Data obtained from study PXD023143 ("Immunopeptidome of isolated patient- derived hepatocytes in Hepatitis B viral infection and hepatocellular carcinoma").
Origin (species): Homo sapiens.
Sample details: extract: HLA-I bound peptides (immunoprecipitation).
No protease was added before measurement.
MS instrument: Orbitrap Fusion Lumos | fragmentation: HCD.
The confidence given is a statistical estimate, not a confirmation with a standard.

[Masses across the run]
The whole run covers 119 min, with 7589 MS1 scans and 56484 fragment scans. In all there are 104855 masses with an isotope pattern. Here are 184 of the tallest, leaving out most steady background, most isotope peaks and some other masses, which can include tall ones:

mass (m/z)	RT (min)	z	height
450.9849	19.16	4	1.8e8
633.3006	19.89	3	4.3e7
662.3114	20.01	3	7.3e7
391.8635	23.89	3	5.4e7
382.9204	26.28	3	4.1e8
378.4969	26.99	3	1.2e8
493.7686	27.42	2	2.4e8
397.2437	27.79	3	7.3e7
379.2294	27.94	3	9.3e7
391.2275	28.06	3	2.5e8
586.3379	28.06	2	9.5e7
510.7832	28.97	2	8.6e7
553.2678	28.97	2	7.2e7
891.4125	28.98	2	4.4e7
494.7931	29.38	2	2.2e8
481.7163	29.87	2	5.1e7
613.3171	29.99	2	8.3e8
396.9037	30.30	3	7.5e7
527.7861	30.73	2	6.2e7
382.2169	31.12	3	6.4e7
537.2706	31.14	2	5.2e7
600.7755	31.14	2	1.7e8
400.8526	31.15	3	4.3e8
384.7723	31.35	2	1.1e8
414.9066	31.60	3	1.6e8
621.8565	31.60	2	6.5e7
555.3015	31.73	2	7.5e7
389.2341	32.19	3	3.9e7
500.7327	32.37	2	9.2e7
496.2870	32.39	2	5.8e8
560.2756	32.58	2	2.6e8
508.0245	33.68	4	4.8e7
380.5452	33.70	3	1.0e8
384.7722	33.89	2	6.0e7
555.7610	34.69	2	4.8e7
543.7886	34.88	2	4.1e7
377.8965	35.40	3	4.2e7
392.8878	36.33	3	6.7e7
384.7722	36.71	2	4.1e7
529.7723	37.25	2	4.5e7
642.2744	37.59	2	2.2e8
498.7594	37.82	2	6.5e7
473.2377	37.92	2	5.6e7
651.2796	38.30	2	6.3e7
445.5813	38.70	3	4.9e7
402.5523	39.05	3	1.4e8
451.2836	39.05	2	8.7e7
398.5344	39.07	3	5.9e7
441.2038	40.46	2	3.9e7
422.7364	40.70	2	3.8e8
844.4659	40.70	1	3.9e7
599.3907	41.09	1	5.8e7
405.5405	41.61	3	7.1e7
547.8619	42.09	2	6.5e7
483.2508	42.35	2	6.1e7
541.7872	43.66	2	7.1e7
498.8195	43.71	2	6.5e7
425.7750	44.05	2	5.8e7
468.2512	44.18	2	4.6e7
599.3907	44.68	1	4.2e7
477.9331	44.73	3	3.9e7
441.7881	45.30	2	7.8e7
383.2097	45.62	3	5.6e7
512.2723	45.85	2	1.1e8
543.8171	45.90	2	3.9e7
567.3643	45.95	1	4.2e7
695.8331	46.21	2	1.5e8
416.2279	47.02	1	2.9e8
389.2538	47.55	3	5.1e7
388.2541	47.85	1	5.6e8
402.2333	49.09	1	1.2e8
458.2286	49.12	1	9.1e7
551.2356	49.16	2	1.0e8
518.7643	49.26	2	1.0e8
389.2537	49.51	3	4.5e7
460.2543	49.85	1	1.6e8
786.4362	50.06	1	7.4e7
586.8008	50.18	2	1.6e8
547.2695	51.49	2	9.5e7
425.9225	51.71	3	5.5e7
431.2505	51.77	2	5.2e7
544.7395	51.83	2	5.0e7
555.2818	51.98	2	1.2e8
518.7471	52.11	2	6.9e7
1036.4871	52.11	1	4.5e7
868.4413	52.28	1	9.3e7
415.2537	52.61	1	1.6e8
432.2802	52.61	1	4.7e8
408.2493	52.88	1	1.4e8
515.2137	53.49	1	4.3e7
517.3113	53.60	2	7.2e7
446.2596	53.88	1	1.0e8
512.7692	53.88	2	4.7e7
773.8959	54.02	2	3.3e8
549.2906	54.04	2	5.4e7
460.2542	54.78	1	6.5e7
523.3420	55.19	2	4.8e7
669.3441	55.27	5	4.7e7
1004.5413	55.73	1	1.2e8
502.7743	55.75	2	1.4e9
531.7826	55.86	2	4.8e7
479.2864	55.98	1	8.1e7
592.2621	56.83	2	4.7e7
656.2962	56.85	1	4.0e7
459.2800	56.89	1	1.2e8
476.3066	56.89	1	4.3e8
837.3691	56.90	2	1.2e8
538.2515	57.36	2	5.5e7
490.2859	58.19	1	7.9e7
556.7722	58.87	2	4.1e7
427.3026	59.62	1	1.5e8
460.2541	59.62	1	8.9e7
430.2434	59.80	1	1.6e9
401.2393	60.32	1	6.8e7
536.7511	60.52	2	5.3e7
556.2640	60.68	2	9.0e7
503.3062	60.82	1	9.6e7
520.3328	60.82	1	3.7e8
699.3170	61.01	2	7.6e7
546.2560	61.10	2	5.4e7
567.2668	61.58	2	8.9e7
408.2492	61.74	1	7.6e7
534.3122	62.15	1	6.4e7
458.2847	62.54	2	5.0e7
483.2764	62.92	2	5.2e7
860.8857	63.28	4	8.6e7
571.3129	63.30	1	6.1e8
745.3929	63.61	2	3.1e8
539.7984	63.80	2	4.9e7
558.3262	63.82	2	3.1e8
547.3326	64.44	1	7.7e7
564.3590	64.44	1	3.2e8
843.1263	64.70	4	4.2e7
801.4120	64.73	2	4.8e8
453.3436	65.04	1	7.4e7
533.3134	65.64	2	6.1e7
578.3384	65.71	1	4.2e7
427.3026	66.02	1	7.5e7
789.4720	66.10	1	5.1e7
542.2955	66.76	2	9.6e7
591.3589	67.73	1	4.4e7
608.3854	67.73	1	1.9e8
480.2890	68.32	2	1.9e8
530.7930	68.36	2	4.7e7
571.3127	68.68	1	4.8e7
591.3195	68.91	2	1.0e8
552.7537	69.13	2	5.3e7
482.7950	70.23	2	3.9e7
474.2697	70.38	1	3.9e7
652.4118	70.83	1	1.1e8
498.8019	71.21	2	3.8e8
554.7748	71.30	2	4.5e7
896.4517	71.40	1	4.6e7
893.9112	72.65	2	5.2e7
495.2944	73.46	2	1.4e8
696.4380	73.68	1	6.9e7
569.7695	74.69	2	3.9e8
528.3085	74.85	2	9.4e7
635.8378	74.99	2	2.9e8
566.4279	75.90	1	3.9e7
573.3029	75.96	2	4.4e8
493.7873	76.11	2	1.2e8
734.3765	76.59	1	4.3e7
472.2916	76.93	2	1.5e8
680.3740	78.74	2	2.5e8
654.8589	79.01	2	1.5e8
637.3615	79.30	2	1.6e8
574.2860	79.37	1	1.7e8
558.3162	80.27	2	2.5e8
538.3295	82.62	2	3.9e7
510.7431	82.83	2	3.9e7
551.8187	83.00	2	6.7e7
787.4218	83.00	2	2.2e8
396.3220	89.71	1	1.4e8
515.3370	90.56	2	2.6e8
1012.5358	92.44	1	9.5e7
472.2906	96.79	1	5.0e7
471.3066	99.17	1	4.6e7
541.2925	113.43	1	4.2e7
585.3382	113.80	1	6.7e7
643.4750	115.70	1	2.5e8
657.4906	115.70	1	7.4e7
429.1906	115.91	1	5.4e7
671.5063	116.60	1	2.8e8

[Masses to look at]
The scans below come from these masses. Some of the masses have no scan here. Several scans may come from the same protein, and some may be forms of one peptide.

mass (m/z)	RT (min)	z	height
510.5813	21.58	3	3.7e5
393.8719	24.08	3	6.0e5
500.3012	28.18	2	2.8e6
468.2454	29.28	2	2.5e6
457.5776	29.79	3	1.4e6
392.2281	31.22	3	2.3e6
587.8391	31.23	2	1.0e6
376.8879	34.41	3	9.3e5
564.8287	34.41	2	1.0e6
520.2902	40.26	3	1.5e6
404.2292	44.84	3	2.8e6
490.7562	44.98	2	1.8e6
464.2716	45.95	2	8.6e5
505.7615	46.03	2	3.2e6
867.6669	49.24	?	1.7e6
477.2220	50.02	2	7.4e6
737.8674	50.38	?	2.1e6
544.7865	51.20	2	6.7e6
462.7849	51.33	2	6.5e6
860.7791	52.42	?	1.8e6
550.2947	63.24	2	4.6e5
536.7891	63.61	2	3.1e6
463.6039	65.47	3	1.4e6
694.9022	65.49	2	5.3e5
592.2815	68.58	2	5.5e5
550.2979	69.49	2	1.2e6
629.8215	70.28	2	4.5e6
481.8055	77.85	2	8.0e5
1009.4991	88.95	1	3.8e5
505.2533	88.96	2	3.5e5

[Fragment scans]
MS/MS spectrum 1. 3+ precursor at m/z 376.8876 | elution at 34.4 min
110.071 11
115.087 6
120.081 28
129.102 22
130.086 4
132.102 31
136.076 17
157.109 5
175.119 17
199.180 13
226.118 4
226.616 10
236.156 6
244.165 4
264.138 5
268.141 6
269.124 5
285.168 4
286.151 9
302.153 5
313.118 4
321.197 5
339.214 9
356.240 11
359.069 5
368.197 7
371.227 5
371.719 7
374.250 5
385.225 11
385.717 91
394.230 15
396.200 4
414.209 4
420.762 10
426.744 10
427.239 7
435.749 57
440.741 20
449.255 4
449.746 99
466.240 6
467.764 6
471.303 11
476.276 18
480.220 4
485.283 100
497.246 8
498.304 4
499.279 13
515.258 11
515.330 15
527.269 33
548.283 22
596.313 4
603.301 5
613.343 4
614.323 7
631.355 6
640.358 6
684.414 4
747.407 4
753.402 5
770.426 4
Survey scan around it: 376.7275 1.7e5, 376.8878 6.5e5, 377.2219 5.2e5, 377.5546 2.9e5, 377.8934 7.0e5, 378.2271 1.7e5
Leading candidate: ERQTVRQVL, probability 0.99
From: Ras-associated and pleckstrin homology domains-containing protein 1 (RAPH1, Q70E73)
Peak identities:
132.102  y1
268.141  b2-18
269.124  b2-17
286.151  b2
385.717  b6(2+)
396.200  b3-18
414.209  b3
440.741  b7-18(2+)
449.746  b7(2+)
485.283  internal-RQTV
497.246  b4-18
498.304  y4-17
499.279  b8(2+)
515.258  b4
515.330  y4
596.313  b5-18
614.323  b5
753.402  b6-17
770.426  b6

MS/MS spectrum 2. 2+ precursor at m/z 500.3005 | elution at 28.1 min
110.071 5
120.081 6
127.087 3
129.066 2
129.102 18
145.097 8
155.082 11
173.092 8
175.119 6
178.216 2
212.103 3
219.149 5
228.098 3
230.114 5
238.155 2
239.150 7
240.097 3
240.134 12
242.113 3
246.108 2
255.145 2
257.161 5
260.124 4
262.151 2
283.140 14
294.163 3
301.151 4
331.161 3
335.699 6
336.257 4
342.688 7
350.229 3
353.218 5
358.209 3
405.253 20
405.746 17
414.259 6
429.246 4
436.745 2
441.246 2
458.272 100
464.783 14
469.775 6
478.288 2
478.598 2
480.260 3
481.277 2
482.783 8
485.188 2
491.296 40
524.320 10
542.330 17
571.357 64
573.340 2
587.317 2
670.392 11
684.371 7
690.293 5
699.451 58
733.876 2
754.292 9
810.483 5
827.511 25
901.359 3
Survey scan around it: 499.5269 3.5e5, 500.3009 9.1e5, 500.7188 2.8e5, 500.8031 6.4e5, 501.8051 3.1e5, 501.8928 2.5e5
Leading candidate: ATQKLPVSR, probability 0.99
From: Ras-associated and pleckstrin homology domains-containing protein 1 (RAPH1, Q70E73)
Peak identities:
145.097  a2
155.082  b2-18
173.092  b2
175.119  y1
212.103  internal-TQ-18
230.114  internal-TQ
257.161  internal-QK
262.151  y2
283.140  b3-18
301.151  b3
350.229  y6(2+)
358.209  internal-TQK
405.253  y7-18(2+)
405.746  y7-17(2+)
414.259  y7(2+)
429.246  b4
441.246  y4-17
458.272  y4
464.783  y8(2+)
491.296  precursor-18(2+)
524.320  b5-18
542.330  b5
571.357  y5
699.451  y6
810.483  y7-17
827.511  y7

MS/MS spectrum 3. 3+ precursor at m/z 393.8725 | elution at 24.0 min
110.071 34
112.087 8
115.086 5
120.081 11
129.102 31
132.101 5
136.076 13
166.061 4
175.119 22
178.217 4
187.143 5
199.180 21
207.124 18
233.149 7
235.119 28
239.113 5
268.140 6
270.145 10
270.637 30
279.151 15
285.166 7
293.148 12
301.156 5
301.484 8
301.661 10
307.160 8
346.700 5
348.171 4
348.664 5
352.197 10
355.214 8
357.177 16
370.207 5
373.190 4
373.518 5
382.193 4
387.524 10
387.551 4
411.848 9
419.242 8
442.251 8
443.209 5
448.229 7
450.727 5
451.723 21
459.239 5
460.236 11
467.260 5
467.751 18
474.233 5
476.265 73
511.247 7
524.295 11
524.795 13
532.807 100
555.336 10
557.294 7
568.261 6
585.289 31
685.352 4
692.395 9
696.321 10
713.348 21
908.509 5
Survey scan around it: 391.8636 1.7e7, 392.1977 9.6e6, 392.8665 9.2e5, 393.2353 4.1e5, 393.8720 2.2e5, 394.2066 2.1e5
Leading candidate: QRYHQPHTL, probability 0.99
From: Apoptotic protease-activating factor 1 (APAF1, O14727)
Peak identities:
110.071  immonium H
112.087  immonium R-17
132.101  y1
136.076  immonium Y
233.149  y2
268.140  b2-17
285.166  b2
293.148  b4(2+)
348.171  b5-18(2+)
348.664  b5-17(2+)
352.197  y3-18
357.177  b5(2+)
370.207  y3
448.229  b3
467.260  y4
474.233  b7(2+)
557.294  a4
568.261  b4-17
585.289  b4
685.352  a5
696.321  b5-17
713.348  b5

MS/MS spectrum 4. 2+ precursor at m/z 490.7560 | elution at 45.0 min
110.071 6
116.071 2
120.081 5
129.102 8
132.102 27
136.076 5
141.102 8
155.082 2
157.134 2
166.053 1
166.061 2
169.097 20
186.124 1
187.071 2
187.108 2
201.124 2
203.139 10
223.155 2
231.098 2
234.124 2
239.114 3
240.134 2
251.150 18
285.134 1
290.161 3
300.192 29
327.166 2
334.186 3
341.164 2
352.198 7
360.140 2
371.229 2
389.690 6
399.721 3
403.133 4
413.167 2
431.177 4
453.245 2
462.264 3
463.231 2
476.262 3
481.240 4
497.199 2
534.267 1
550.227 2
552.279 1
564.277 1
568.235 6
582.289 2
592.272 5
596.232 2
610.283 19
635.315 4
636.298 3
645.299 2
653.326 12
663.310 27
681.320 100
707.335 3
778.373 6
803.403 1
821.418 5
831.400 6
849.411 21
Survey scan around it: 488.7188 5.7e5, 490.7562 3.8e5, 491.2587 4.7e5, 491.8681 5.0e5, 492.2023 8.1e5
Leading candidate: LHTEEAPAL, probability 0.99
From: IQ motif and SEC7 domain-containing protein 1 (IQSEC1, Q6DN90)
Peak identities:
110.071  immonium H
132.102  y1
141.102  internal-AP-28
169.097  internal-AP
203.139  y2
223.155  a2
231.098  internal-TE
239.114  internal-HT
240.134  internal-APA
251.150  b2
300.192  y3
334.186  b3-18
341.164  b6(2+)
352.198  b3
360.140  internal-TEE
371.229  y4
389.690  b7(2+)
431.177  internal-TEEA
453.245  a4
463.231  b4-18
481.240  b4
497.199  internal-HTEE
582.289  a5
592.272  b5-18
610.283  b5
653.326  a6
663.310  b6-18
681.320  b6
778.373  b7
821.418  a8
831.400  b8-18
849.411  b8

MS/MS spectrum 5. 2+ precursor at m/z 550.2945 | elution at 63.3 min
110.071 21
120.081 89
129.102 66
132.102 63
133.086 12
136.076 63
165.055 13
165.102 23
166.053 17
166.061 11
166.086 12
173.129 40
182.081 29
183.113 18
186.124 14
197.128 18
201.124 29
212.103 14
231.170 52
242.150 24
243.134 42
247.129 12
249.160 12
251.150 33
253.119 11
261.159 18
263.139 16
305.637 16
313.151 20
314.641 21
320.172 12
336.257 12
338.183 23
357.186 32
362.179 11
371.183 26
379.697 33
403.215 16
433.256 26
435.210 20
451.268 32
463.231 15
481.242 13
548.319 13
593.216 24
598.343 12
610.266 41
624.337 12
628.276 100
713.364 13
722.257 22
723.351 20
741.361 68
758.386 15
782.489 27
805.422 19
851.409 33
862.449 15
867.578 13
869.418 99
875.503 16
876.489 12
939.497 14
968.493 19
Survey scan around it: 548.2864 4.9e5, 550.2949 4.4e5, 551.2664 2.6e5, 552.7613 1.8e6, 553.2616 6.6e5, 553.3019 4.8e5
Leading candidate: EHLTM(+15.99)LQVL, probability 0.98
From: C-Maf-inducing protein (CMIP, Q8IY22)
Peak identities:
110.071  immonium H
132.102  y1
231.170  y2
305.637  b5-18(2+)
314.641  b5(2+)
362.179  b3-18
371.183  b6(2+)
435.210  b7(2+)
463.231  b4-18
481.242  b4
610.266  b5-18
628.276  b5
713.364  a6
723.351  b6-18
741.361  b6
805.422  b7-64
851.409  b7-18
869.418  b7
968.493  b8

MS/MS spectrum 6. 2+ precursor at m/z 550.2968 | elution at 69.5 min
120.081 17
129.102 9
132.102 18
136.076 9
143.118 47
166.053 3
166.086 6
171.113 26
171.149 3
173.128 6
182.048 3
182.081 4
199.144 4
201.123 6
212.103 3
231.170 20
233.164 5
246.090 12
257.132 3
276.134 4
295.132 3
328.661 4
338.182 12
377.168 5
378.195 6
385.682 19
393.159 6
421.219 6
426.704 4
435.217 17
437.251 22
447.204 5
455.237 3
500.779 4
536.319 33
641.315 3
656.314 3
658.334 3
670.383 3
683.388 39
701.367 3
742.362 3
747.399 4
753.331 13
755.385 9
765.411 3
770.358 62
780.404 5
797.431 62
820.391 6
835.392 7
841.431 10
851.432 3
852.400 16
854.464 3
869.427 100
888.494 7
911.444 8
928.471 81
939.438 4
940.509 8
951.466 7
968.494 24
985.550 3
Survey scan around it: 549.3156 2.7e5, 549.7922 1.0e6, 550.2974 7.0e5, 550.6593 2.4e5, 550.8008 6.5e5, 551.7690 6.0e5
Leading candidate: NPSRWEVVL, probability 0.99
From: C-Maf-inducing protein (CMIP, Q8IY22)
Peak identities:
132.102  y1
212.103  b2
231.170  y2
377.168  b6-17(2+)
385.682  b6(2+)
426.704  b7-17(2+)
435.217  b7(2+)
455.237  b4
641.315  b5
656.314  internal-PSRWE
742.362  a6
753.331  b6-17
755.385  internal-PSRWEV
770.358  b6
841.431  a7
852.400  b7-17
869.427  b7
888.494  y7
951.466  b8-17
968.494  b8
985.550  y8

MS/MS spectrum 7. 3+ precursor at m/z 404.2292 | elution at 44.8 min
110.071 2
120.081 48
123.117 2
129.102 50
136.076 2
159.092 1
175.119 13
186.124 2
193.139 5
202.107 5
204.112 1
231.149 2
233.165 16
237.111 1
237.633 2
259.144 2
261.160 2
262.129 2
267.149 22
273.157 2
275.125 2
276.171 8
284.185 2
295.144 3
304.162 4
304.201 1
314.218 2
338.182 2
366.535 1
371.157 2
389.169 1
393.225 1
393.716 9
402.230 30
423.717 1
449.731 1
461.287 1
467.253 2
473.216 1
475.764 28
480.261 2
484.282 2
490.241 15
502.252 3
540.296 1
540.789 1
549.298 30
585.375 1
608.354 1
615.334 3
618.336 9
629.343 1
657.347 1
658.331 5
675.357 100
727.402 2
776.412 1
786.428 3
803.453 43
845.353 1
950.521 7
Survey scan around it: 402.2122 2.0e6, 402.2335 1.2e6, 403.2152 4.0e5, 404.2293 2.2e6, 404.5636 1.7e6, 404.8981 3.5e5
Leading candidate: IFFKGKWER, probability 0.99
From: Alpha-1-antitrypsin (SERPINA1, P01009)
Peak identities:
120.081  immonium F
159.092  immonium W
175.119  y1
186.124  internal-KG
233.165  a2
237.111  y3-17(2+)
261.160  b2
267.149  internal-FF-28
276.171  internal-FK
295.144  internal-FF
304.162  y2
314.218  internal-KGK
338.182  y5(2+)
366.535  y8(3+)
393.225  y6-18(2+)
393.716  y6-17(2+)
402.230  y6(2+)
461.287  internal-FKGK
467.253  y7-17(2+)
473.216  y3-17
475.764  y7(2+)
480.261  internal-FFKG
490.241  y3
540.296  y8-18(2+)
540.789  y8-17(2+)
549.298  y8(2+)
618.336  y4
657.347  y5-18
658.331  y5-17
675.357  y5
786.428  y6-17
803.453  y6
950.521  y7

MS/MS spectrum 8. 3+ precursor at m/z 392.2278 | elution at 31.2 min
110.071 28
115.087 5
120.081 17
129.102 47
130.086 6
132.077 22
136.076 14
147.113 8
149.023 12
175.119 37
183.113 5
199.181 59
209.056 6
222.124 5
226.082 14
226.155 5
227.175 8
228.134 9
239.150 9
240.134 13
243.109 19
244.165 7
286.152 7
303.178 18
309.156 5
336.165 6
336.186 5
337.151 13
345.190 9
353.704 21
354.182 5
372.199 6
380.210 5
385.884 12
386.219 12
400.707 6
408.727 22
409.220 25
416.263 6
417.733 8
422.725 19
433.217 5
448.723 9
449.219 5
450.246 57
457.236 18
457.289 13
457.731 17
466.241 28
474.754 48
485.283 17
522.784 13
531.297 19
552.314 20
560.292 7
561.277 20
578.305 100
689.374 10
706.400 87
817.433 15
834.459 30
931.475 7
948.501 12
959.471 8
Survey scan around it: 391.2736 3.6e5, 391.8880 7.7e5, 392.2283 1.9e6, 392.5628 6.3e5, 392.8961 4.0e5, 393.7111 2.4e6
Leading candidate: IINQKQFQR, probability 0.99
From: Aldehyde dehydrogenase family 3 member B1 (ALDH3B1, P43353) (or a close relative)
Peak identities:
120.081  immonium F
175.119  y1
199.181  a2
227.175  b2
228.134  internal-IN
243.109  internal-NQ
286.152  y2-17
303.178  y2
345.190  y5-17(2+)
353.704  y5(2+)
409.220  y6-17(2+)
417.733  y6(2+)
433.217  y3-17
450.246  y3
466.241  y7-17(2+)
474.754  y7(2+)
522.784  y8-17(2+)
531.297  y8(2+)
560.292  y4-18
561.277  y4-17
578.305  y4
689.374  y5-17
706.400  y5
817.433  y6-17
834.459  y6
931.475  y7-17
948.501  y7

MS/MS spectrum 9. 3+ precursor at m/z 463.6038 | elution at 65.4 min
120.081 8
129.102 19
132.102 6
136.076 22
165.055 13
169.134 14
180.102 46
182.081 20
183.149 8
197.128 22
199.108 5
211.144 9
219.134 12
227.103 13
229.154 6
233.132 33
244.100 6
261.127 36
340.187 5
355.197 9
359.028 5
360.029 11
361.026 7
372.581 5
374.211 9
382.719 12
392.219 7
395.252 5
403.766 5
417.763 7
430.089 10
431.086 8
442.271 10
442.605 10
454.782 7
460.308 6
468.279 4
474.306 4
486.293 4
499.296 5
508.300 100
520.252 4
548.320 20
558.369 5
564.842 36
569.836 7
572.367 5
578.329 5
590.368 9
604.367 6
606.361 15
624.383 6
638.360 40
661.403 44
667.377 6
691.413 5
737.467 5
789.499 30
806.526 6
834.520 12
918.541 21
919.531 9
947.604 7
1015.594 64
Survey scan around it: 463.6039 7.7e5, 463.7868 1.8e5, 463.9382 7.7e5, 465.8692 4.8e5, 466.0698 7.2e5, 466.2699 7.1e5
Leading candidate: LM(+15.99)LPEKLRPLY, probability 0.99
From: Mitochondrial pyruvate carrier 2 (MPC2, O95563)
Peak identities:
136.076  immonium Y
182.081  y1
183.149  internal-LP-28
197.128  b2-64
199.108  internal-PE-28
211.144  internal-LP
227.103  internal-PE
233.132  a2
261.127  b2
340.187  internal-LPE
355.197  internal-PEK
374.211  b3
392.219  y3
395.252  y6(2+)
442.271  precursor-64(3+)
442.605  precursor-64(3+) M+1
468.279  internal-LPEK
499.296  b8(2+)
508.300  y8(2+)
548.320  y4
564.842  y9(2+)
604.367  b10(2+)
606.361  y10-64(2+)
624.383  internal-PEKLR
638.360  y10(2+)
661.403  y5
789.499  y6
918.541  y7
1015.594  y8

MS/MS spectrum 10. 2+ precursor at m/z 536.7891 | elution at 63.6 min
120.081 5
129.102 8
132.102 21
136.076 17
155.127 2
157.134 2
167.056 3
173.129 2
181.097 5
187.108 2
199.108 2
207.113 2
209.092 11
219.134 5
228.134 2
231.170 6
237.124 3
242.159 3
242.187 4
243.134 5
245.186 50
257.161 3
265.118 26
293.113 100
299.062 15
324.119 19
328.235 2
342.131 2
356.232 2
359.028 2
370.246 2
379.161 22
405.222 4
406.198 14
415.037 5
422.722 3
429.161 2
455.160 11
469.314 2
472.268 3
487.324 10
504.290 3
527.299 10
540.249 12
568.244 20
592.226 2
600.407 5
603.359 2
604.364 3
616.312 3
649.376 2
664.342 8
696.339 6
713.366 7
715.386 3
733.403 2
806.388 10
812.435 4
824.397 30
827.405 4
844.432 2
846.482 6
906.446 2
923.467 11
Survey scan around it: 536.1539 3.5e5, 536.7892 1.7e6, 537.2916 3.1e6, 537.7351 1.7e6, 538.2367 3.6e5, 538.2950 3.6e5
Leading candidate: EPDMIKQVL, probability 0.99
From: Thromboxane-A synthase (TBXAS1, P24557)
Peak identities:
132.102  y1
199.108  a2
209.092  b2-18
231.170  y2
324.119  b3-18
342.131  b3
356.232  internal-KQV
370.246  internal-IKQ
455.160  b4-18
469.314  y4-18
472.268  y8(2+)
487.324  y4
568.244  b5-18
600.407  y5
696.339  b6-18
713.366  internal-PDMIKQ
824.397  b7-18
846.482  y7
923.467  b8-18

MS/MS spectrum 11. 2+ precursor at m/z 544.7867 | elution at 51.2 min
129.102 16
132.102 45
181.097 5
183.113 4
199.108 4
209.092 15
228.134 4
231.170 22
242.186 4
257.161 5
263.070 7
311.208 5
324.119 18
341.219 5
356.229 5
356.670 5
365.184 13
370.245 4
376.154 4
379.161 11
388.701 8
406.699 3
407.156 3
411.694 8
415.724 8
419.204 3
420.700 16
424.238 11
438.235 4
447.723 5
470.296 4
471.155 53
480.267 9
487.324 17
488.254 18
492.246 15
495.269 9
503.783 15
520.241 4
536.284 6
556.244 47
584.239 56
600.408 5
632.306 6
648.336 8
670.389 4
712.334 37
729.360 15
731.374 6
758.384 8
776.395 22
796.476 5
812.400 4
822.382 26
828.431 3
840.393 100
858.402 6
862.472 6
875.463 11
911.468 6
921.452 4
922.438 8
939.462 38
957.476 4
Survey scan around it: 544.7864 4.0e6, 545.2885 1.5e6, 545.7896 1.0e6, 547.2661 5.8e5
Against scan 10, this peptide measures about 16.00 Da heavier. Recurring here: scan 10's y1, y2, y4 and y5. Moved by the same mass, divided by the ion's charge: scan 10's y7 to 862.472, y8(2+) to 480.267.
Leading candidate: EPDM(+15.99)IKQVL, probability 0.99
From: Thromboxane-A synthase (TBXAS1, P24557)
Peak identities:
132.102  y1
199.108  a2
209.092  b2-18
228.134  internal-QV
231.170  y2
242.186  internal-IK
257.161  internal-KQ
263.070  internal-DM(+15.99)
324.119  b3-18
341.219  y3-18
356.229  internal-KQV
356.670  b6-18(2+)
370.245  internal-IKQ
376.154  internal-DM(+15.99)I
420.700  b7-18(2+)
470.296  y4-17
471.155  b4-18
480.267  y8(2+)
487.324  y4
584.239  b5-18
600.408  y5
712.334  b6-18
729.360  internal-PDM(+15.99)IKQ
840.393  b7-18
858.402  b7
862.472  y7
939.462  b8-18
957.476  b8

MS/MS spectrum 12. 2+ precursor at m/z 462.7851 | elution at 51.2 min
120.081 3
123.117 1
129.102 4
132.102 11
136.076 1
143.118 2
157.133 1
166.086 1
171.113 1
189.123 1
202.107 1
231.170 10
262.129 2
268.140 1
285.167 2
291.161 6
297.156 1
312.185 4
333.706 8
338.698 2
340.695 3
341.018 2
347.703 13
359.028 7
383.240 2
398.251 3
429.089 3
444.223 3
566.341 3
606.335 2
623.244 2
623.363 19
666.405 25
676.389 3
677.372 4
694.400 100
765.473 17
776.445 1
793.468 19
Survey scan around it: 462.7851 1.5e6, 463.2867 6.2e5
Leading candidate: QRIPAGAVL, probability 0.99
From: Thromboxane-A synthase (TBXAS1, P24557)
Peak identities:
132.102  y1
143.118  internal-AV-28
171.113  internal-AV
231.170  y2
268.140  b2-17
285.167  b2
297.156  internal-PAGA
312.185  b6(2+)
338.698  b7-18(2+)
347.703  b7(2+)
398.251  b3
566.341  b5
606.335  b6-17
623.363  b6
666.405  a7
676.389  b7-18
677.372  b7-17
694.400  b7
765.473  a8
776.445  b8-17
793.468  b8

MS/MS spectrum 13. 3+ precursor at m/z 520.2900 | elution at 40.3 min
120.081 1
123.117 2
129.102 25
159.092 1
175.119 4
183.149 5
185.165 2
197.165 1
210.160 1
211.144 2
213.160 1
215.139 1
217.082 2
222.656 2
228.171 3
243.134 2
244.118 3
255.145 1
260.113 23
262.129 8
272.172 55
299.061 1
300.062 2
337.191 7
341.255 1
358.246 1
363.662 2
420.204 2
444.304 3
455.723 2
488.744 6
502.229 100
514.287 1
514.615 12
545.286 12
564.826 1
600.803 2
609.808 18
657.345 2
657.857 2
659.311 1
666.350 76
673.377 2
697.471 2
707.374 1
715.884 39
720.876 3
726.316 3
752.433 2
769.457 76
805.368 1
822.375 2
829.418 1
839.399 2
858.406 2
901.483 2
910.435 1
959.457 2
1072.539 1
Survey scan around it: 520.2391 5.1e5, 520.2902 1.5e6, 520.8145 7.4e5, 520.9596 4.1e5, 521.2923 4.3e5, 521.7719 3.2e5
Leading candidate: KVLELTSDNDRLR, probability 0.99
From: CCAAT/enhancer-binding protein alpha (CEBPA, P49715)
Peak identities:
175.119  y1
210.160  b2-18
211.144  b2-17
222.656  y3(2+)
228.171  b2
337.191  y5(2+)
341.255  b3
444.304  y3
488.744  y8(2+)
514.287  precursor-18(3+)
514.615  precursor-17(3+)
545.286  y9(2+)
600.803  y10-18(2+)
609.808  y10(2+)
657.345  y11-18(2+)
666.350  y11(2+)
673.377  y5
707.374  y12-17(2+)
715.884  y12(2+)
858.406  y7-17
959.457  y8-17
1072.539  y9-17

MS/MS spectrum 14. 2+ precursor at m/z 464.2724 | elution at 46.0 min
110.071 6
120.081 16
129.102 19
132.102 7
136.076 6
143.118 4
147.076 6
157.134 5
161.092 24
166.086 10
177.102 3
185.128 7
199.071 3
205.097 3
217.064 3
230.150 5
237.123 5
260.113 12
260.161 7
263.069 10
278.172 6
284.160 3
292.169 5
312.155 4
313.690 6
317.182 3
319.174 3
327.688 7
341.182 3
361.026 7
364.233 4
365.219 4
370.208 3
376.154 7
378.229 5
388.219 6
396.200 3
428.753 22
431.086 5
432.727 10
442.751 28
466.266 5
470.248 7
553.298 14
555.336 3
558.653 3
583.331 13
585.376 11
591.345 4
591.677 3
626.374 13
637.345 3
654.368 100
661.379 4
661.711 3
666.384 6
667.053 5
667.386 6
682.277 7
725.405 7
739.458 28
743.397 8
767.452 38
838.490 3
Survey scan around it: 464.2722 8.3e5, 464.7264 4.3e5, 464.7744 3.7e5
Leading candidate: QRNALAIAA, probability 0.80
From: E3 ubiquitin-protein ligase TRIP12 (TRIP12, Q14669), if the peptide is right
Peak identities:
161.092  y2
292.169  b5(2+)
319.174  b6-17(2+)
327.688  b6(2+)
370.208  internal-NALA
470.248  b4
555.336  a5
583.331  b5
626.374  a6
637.345  b6-17
654.368  b6
739.458  a7
767.452  b7
838.490  b8

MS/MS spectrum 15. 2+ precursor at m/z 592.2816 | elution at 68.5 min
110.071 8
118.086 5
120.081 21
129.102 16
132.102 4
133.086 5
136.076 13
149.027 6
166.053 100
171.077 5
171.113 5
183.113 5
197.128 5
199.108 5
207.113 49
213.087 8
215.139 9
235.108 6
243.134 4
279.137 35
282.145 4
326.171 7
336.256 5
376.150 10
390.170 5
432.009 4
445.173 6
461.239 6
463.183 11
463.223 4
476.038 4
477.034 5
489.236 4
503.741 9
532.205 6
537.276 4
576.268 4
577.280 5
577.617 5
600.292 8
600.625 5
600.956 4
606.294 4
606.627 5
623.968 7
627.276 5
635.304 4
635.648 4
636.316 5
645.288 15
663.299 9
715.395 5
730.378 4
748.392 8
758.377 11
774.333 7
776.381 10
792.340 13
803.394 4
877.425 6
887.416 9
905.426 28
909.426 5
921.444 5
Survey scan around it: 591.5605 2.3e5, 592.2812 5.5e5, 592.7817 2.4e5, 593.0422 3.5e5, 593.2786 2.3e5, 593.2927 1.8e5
Leading candidate: LPDYSSIEIM(+15.99), probability 0.99
From: E3 ubiquitin-protein ligase TRIP12 (TRIP12, Q14669)
Peak identities:
136.076  immonium Y
166.053  y1
213.087  internal-PD
215.139  y2-64
243.134  internal-IE
279.137  y2
326.171  b3
376.150  internal-PDY
390.170  y3-18
461.239  a4
463.183  internal-PDYS
489.236  b4
576.268  b5
635.304  a6
645.288  b6-18
663.299  b6
748.392  a7
758.377  b7-18
776.381  b7
877.425  a8
887.416  b8-18
905.426  b8
909.426  y8-64

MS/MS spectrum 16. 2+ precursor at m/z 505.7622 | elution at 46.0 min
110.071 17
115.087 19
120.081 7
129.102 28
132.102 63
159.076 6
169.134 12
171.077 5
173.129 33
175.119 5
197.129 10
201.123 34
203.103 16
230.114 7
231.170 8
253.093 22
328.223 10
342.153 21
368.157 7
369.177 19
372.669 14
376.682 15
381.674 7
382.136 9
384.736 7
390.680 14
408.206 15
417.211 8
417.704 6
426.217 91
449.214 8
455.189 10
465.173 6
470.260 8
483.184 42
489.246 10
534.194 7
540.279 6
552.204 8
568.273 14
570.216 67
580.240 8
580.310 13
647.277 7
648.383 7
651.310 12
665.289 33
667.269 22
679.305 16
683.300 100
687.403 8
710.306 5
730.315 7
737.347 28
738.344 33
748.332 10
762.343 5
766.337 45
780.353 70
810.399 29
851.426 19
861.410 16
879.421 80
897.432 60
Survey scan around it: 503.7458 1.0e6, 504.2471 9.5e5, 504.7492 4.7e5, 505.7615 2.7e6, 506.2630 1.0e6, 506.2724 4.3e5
Leading candidate: ISTEHDPVL, probability 0.99
From: Enhancer of polycomb homolog 2 (EPC2, Q52LR7)
Peak identities:
110.071  immonium H
132.102  y1
169.134  internal-PV-28
173.129  a2
197.129  internal-PV
201.123  b2
231.170  y2
253.093  internal-HD
328.223  y3
342.153  b6(2+)
368.157  internal-TEH
381.674  b7-18(2+)
382.136  internal-EHD
390.680  b7(2+)
449.214  internal-HDPV
455.189  internal-STEH
483.184  internal-TEHD
540.279  a5
568.273  b5
580.310  y5
665.289  b6-18
683.300  b6
762.343  b7-18
780.353  b7
810.399  y7
851.426  a8
861.410  b8-18
879.421  b8
897.432  y8

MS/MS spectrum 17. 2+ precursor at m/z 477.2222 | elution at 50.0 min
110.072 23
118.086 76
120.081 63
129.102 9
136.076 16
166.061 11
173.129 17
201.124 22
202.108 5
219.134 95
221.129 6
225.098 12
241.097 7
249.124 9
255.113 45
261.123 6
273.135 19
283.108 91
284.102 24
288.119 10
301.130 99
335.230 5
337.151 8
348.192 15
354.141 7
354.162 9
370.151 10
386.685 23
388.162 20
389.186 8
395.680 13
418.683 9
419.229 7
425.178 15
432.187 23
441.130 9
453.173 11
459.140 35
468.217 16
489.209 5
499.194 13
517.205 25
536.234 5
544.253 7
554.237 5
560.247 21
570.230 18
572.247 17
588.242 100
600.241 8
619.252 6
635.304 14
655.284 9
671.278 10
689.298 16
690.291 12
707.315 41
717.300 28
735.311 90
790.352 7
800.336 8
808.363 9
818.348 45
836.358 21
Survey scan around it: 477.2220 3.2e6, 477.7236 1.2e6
Leading candidate: YHSEAFTV, probability 0.95
From: Alpha-1-antitrypsin (SERPINA1, P01009)
Peak identities:
110.072  immonium H
118.086  y1
120.081  immonium F
136.076  immonium Y
201.124  y2-18
219.134  y2
221.129  internal-FT-28
225.098  internal-HS
249.124  internal-FT
273.135  a2
288.119  internal-SEA
301.130  b2
348.192  y3-18
354.141  internal-HSE
370.151  b3-18
386.685  y7-18(2+)
388.162  b3
418.683  b7(2+)
419.229  y4-18
425.178  internal-HSEA
468.217  precursor-18(2+)
489.209  a4
499.194  b4-18
517.205  b4
560.247  a5
570.230  b5-18
588.242  b5
635.304  y6-18
707.315  a6
717.300  b6-18
735.311  b6
808.363  a7
818.348  b7-18
836.358  b7

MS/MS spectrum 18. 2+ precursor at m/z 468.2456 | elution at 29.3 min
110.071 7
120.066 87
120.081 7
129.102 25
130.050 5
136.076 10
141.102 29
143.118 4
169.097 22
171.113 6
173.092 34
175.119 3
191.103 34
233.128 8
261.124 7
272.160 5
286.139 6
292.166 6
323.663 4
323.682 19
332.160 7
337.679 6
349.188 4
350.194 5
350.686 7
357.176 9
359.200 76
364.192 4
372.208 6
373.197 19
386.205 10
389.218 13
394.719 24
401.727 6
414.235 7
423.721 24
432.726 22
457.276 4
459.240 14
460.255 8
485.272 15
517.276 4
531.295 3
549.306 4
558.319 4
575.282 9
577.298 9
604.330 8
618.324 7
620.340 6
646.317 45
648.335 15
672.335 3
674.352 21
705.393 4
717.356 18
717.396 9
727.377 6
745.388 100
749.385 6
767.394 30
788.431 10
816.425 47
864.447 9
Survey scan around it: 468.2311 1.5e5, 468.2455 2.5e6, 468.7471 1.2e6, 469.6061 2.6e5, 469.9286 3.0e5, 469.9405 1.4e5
Leading candidate: APYKGEVAT, probability 0.99
From: Dihydropyrimidinase (DPYS, Q14117)
Peak identities:
120.066  y1
136.076  immonium Y
141.102  a2
143.118  internal-VA-28
169.097  b2
171.113  internal-VA
173.092  y2-18
191.103  y2
233.128  internal-PY-28
261.124  internal-PY
272.160  y3-18
286.139  internal-GEV
292.166  internal-YK
323.663  b6(2+)
332.160  b3
349.188  internal-YKG
357.176  internal-GEVA
364.192  b7-18(2+)
373.197  b7(2+)
389.218  internal-PYK
414.235  internal-KGEV
423.721  y8-18(2+)
432.726  y8(2+)
459.240  precursor-18(2+)
460.255  b4
517.276  b5
575.282  internal-PYKGE
604.330  y6
618.324  a6
646.317  b6
674.352  internal-PYKGEV
717.396  a7
727.377  b7-18
745.388  b7
749.385  y7-18
767.394  y7
788.431  a8
816.425  b8
864.447  y8

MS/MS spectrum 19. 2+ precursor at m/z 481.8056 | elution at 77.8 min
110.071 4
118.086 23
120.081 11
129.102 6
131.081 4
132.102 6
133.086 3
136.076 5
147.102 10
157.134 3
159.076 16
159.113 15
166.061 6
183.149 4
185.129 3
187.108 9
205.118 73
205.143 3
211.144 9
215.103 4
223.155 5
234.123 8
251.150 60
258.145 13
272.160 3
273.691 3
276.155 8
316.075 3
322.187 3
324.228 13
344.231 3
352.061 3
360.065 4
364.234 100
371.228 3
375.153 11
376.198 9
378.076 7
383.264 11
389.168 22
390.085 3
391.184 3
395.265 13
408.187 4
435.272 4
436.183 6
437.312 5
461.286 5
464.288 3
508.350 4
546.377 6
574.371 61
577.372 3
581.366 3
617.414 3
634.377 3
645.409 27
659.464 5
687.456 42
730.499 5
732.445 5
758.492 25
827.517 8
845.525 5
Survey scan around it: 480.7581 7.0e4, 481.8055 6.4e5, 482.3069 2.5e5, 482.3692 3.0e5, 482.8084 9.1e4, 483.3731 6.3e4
Leading candidate: IHIPIIASV, probability 0.99
From: Dolichyl-diphosphooligosaccharide--protein glycosyltransferase subunit STT3B (STT3B, Q8TCJ2)
Peak identities:
110.071  immonium H
118.086  y1
131.081  internal-AS-28
157.134  internal-IA-28
159.076  internal-AS
183.149  internal-IP-28
185.129  internal-IA
187.108  y2-18
205.118  y2
211.144  internal-IP
223.155  a2
251.150  b2
258.145  y3-18
272.160  internal-IAS
276.155  y3
324.228  internal-IPI
344.231  b6(2+)
364.234  b3
371.228  y4-18
395.265  internal-PIIA
437.312  internal-IPII
461.286  b4
546.377  a5
574.371  b5
581.366  y6-18
659.464  a6
687.456  b6
730.499  a7
758.492  b7
827.517  b8-18
845.525  b8

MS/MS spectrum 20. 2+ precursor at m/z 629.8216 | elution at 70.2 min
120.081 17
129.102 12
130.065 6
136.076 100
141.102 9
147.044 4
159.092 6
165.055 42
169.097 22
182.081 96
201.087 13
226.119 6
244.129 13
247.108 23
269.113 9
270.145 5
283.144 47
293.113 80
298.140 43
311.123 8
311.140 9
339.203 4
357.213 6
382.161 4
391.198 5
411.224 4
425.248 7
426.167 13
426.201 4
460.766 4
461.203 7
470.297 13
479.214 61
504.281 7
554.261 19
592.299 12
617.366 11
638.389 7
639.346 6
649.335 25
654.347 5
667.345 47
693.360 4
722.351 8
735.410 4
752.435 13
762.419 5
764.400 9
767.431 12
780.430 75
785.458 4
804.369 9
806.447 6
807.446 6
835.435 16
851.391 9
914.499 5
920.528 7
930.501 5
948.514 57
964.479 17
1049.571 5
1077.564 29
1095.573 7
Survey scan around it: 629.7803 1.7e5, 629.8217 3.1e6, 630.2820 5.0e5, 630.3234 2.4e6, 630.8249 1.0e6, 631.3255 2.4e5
Leading candidate: YFDKILPAEY, probability 0.99
From: ATP-binding cassette sub-family A member 9 (ABCA9, Q8IUA7)
Peak identities:
120.081  immonium F
136.076  immonium Y
141.102  internal-PA-28
169.097  internal-PA
182.081  y1
201.087  internal-AE
244.129  internal-DK
283.144  a2
293.113  y2-18
298.140  internal-PAE
311.123  y2
311.140  b2
357.213  internal-DKI
382.161  y3
391.198  internal-FDK
411.224  internal-LPAE
426.167  b3
461.203  y4-18
470.297  internal-DKIL
479.214  y4
504.281  internal-FDKI
554.261  b4
592.299  y5
639.346  a5
649.335  b5-18
667.345  b5
752.435  a6
762.419  b6-18
780.430  b6
920.528  a8
930.501  b8-18
948.514  b8
1049.571  a9
1077.564  b9
1095.573  y9

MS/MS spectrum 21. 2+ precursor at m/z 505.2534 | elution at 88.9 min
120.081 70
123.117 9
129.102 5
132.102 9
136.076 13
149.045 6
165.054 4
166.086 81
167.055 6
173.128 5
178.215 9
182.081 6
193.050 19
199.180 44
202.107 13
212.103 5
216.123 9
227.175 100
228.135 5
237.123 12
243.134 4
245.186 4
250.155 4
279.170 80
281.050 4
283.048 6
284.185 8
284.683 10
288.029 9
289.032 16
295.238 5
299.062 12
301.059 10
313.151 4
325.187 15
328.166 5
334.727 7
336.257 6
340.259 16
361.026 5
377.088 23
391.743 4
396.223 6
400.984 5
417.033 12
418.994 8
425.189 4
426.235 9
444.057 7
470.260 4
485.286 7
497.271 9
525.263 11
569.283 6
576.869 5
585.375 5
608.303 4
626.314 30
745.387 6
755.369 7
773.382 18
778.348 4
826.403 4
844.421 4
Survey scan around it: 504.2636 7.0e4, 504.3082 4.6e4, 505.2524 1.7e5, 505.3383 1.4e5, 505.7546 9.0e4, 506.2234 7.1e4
Leading candidate: TPNLAEFAF, probability 0.99
From: Alpha-1-antitrypsin (SERPINA1, P01009)
Peak identities:
120.081  immonium F
166.086  y1
237.123  y2
313.151  b3
325.187  internal-PNL
396.223  internal-PNLA
426.235  b4
497.271  b5
525.263  internal-PNLAE
608.303  b6-18
626.314  b6
745.387  a7
755.369  b7-18
773.382  b7
826.403  b8-18
844.421  b8

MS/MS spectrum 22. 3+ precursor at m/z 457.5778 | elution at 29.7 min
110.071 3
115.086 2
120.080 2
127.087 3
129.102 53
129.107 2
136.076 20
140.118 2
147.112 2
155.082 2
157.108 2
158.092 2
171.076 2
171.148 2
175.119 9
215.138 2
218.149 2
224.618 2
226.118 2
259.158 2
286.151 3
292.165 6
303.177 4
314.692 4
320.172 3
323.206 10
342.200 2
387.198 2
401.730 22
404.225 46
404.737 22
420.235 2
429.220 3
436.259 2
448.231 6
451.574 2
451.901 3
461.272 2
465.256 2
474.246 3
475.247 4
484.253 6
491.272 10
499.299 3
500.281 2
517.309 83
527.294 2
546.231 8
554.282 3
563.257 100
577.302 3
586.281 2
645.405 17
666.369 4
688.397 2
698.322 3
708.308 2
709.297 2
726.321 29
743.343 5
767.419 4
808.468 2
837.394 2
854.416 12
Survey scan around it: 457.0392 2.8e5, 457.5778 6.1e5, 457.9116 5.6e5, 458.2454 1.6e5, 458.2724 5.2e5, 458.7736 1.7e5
Leading candidate: RYQDYKITQR, probability 0.99
From: Plasma kallikrein (KLKB1, P03952)
Peak identities:
136.076  immonium Y
157.108  y1-18
158.092  y1-17
175.119  y1
215.138  internal-IT
224.618  b3(2+)
259.158  y4(2+)
286.151  y2-17
292.165  internal-YK
303.177  y2
314.692  y5-17(2+)
320.172  b2
323.206  y5(2+)
387.198  y3-17
404.225  y3
404.737  y6(2+)
420.235  a3
448.231  b3
451.574  precursor-18(3+)
451.901  precursor-17(3+)
475.247  b7-18(2+)
484.253  b7(2+)
499.299  y4-18
500.281  y4-17
517.309  y4
546.231  b4-17
563.257  b4
645.405  y5
698.322  a5
708.308  b5-18
709.297  b5-17
726.321  b5
808.468  y6
837.394  b6-17
854.416  b6

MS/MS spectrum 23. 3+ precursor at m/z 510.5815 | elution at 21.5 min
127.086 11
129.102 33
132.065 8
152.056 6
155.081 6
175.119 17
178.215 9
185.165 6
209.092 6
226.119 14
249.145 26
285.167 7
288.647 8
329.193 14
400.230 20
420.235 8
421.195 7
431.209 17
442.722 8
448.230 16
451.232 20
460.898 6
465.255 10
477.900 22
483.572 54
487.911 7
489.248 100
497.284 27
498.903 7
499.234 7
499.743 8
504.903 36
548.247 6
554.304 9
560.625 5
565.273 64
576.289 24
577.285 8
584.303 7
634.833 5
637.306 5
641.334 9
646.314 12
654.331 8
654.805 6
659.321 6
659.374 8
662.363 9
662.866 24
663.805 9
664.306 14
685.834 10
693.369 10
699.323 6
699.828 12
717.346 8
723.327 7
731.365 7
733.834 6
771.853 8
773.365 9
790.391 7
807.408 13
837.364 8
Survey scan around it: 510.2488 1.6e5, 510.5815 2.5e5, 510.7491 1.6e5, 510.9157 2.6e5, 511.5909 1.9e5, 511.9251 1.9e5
Leading candidate: RQYQM(+15.99)NKNFER, probability 0.99
From: IQ motif and SEC7 domain-containing protein 1 (IQSEC1, Q6DN90)
Peak identities:
175.119  y1
226.119  y3(2+)
285.167  b2
288.647  b4(2+)
420.235  a3
431.209  b3-17
448.230  b3
451.232  y3
489.248  precursor-64(3+)
504.903  precursor-17(3+)
548.247  y4-17
565.273  y4
576.289  b4
693.369  y5
723.327  b5
773.365  b6-64
790.391  y6-17
807.408  y6
837.364  b6

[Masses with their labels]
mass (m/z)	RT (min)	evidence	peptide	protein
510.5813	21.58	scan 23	RQYQM(+15.99)NKNFER	IQSEC1
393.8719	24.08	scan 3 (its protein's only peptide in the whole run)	QRYHQPHTL	APAF1 (rests on one peptide)
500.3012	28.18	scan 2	ATQKLPVSR	RAPH1
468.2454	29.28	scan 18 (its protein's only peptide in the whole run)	APYKGEVAT	DPYS (rests on one peptide)
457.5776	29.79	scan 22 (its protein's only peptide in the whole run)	RYQDYKITQR	KLKB1 (rests on one peptide)
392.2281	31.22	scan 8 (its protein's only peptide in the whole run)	IINQKQFQR	ALDH3B1 (or a close relative) (rests on one peptide)
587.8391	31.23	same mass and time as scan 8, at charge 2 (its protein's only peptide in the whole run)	IINQKQFQR	ALDH3B1 (or a close relative) (rests on one peptide)
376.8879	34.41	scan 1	ERQTVRQVL	RAPH1
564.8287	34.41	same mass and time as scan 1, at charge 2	ERQTVRQVL	RAPH1
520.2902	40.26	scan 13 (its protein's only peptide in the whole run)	KVLELTSDNDRLR	CEBPA (rests on one peptide)
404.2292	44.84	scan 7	IFFKGKWER	SERPINA1
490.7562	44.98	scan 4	LHTEEAPAL	IQSEC1
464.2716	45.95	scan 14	QRNALAIAA (uncertain)	TRIP12, if the peptide is right
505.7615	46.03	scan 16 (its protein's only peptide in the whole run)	ISTEHDPVL	EPC2 (rests on one peptide)
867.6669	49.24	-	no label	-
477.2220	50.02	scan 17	YHSEAFTV	SERPINA1
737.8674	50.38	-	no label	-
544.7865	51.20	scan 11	EPDM(+15.99)IKQVL	TBXAS1
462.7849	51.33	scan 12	QRIPAGAVL	TBXAS1
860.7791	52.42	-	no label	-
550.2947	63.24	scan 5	EHLTM(+15.99)LQVL	CMIP
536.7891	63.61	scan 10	EPDMIKQVL	TBXAS1
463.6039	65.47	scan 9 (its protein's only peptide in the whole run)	LM(+15.99)LPEKLRPLY	MPC2 (rests on one peptide)
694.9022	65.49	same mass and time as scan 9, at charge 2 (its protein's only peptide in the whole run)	LM(+15.99)LPEKLRPLY	MPC2 (rests on one peptide)
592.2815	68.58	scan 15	LPDYSSIEIM(+15.99)	TRIP12
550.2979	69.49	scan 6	NPSRWEVVL	CMIP
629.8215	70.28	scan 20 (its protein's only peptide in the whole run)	YFDKILPAEY	ABCA9 (rests on one peptide)
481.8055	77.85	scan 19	IHIPIIASV	STT3B
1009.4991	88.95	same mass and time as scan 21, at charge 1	TPNLAEFAF	SERPINA1
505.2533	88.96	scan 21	TPNLAEFAF	SERPINA1

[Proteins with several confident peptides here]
- Scans 1 and 2: 2 peptides of Ras-associated and pleckstrin homology domains-containing protein 1 (RAPH1, Q70E73). These scans cover residues 117-125 and 289-297 of its 1250 residues.
- Scans 4 and 23: 2 peptides of IQ motif and SEC7 domain-containing protein 1 (IQSEC1, Q6DN90). These scans cover residues 146-156 and 263-271 of its 963 residues.
- Scans 5 and 6: 2 peptides of C-Maf-inducing protein (CMIP, Q8IY22). These scans cover residues 171-179 and 708-716 of its 773 residues.
- Scans 7, 17 and 21: 3 peptides of Alpha-1-antitrypsin (SERPINA1, P01009). These scans cover residues 51-59, 162-169 and 212-220 of its 418 residues.
- Scans 10, 11 and 12: 2 peptides of Thromboxane-A synthase (TBXAS1, P24557). These scans cover residues 92-100 and 423-431 of its 533 residues.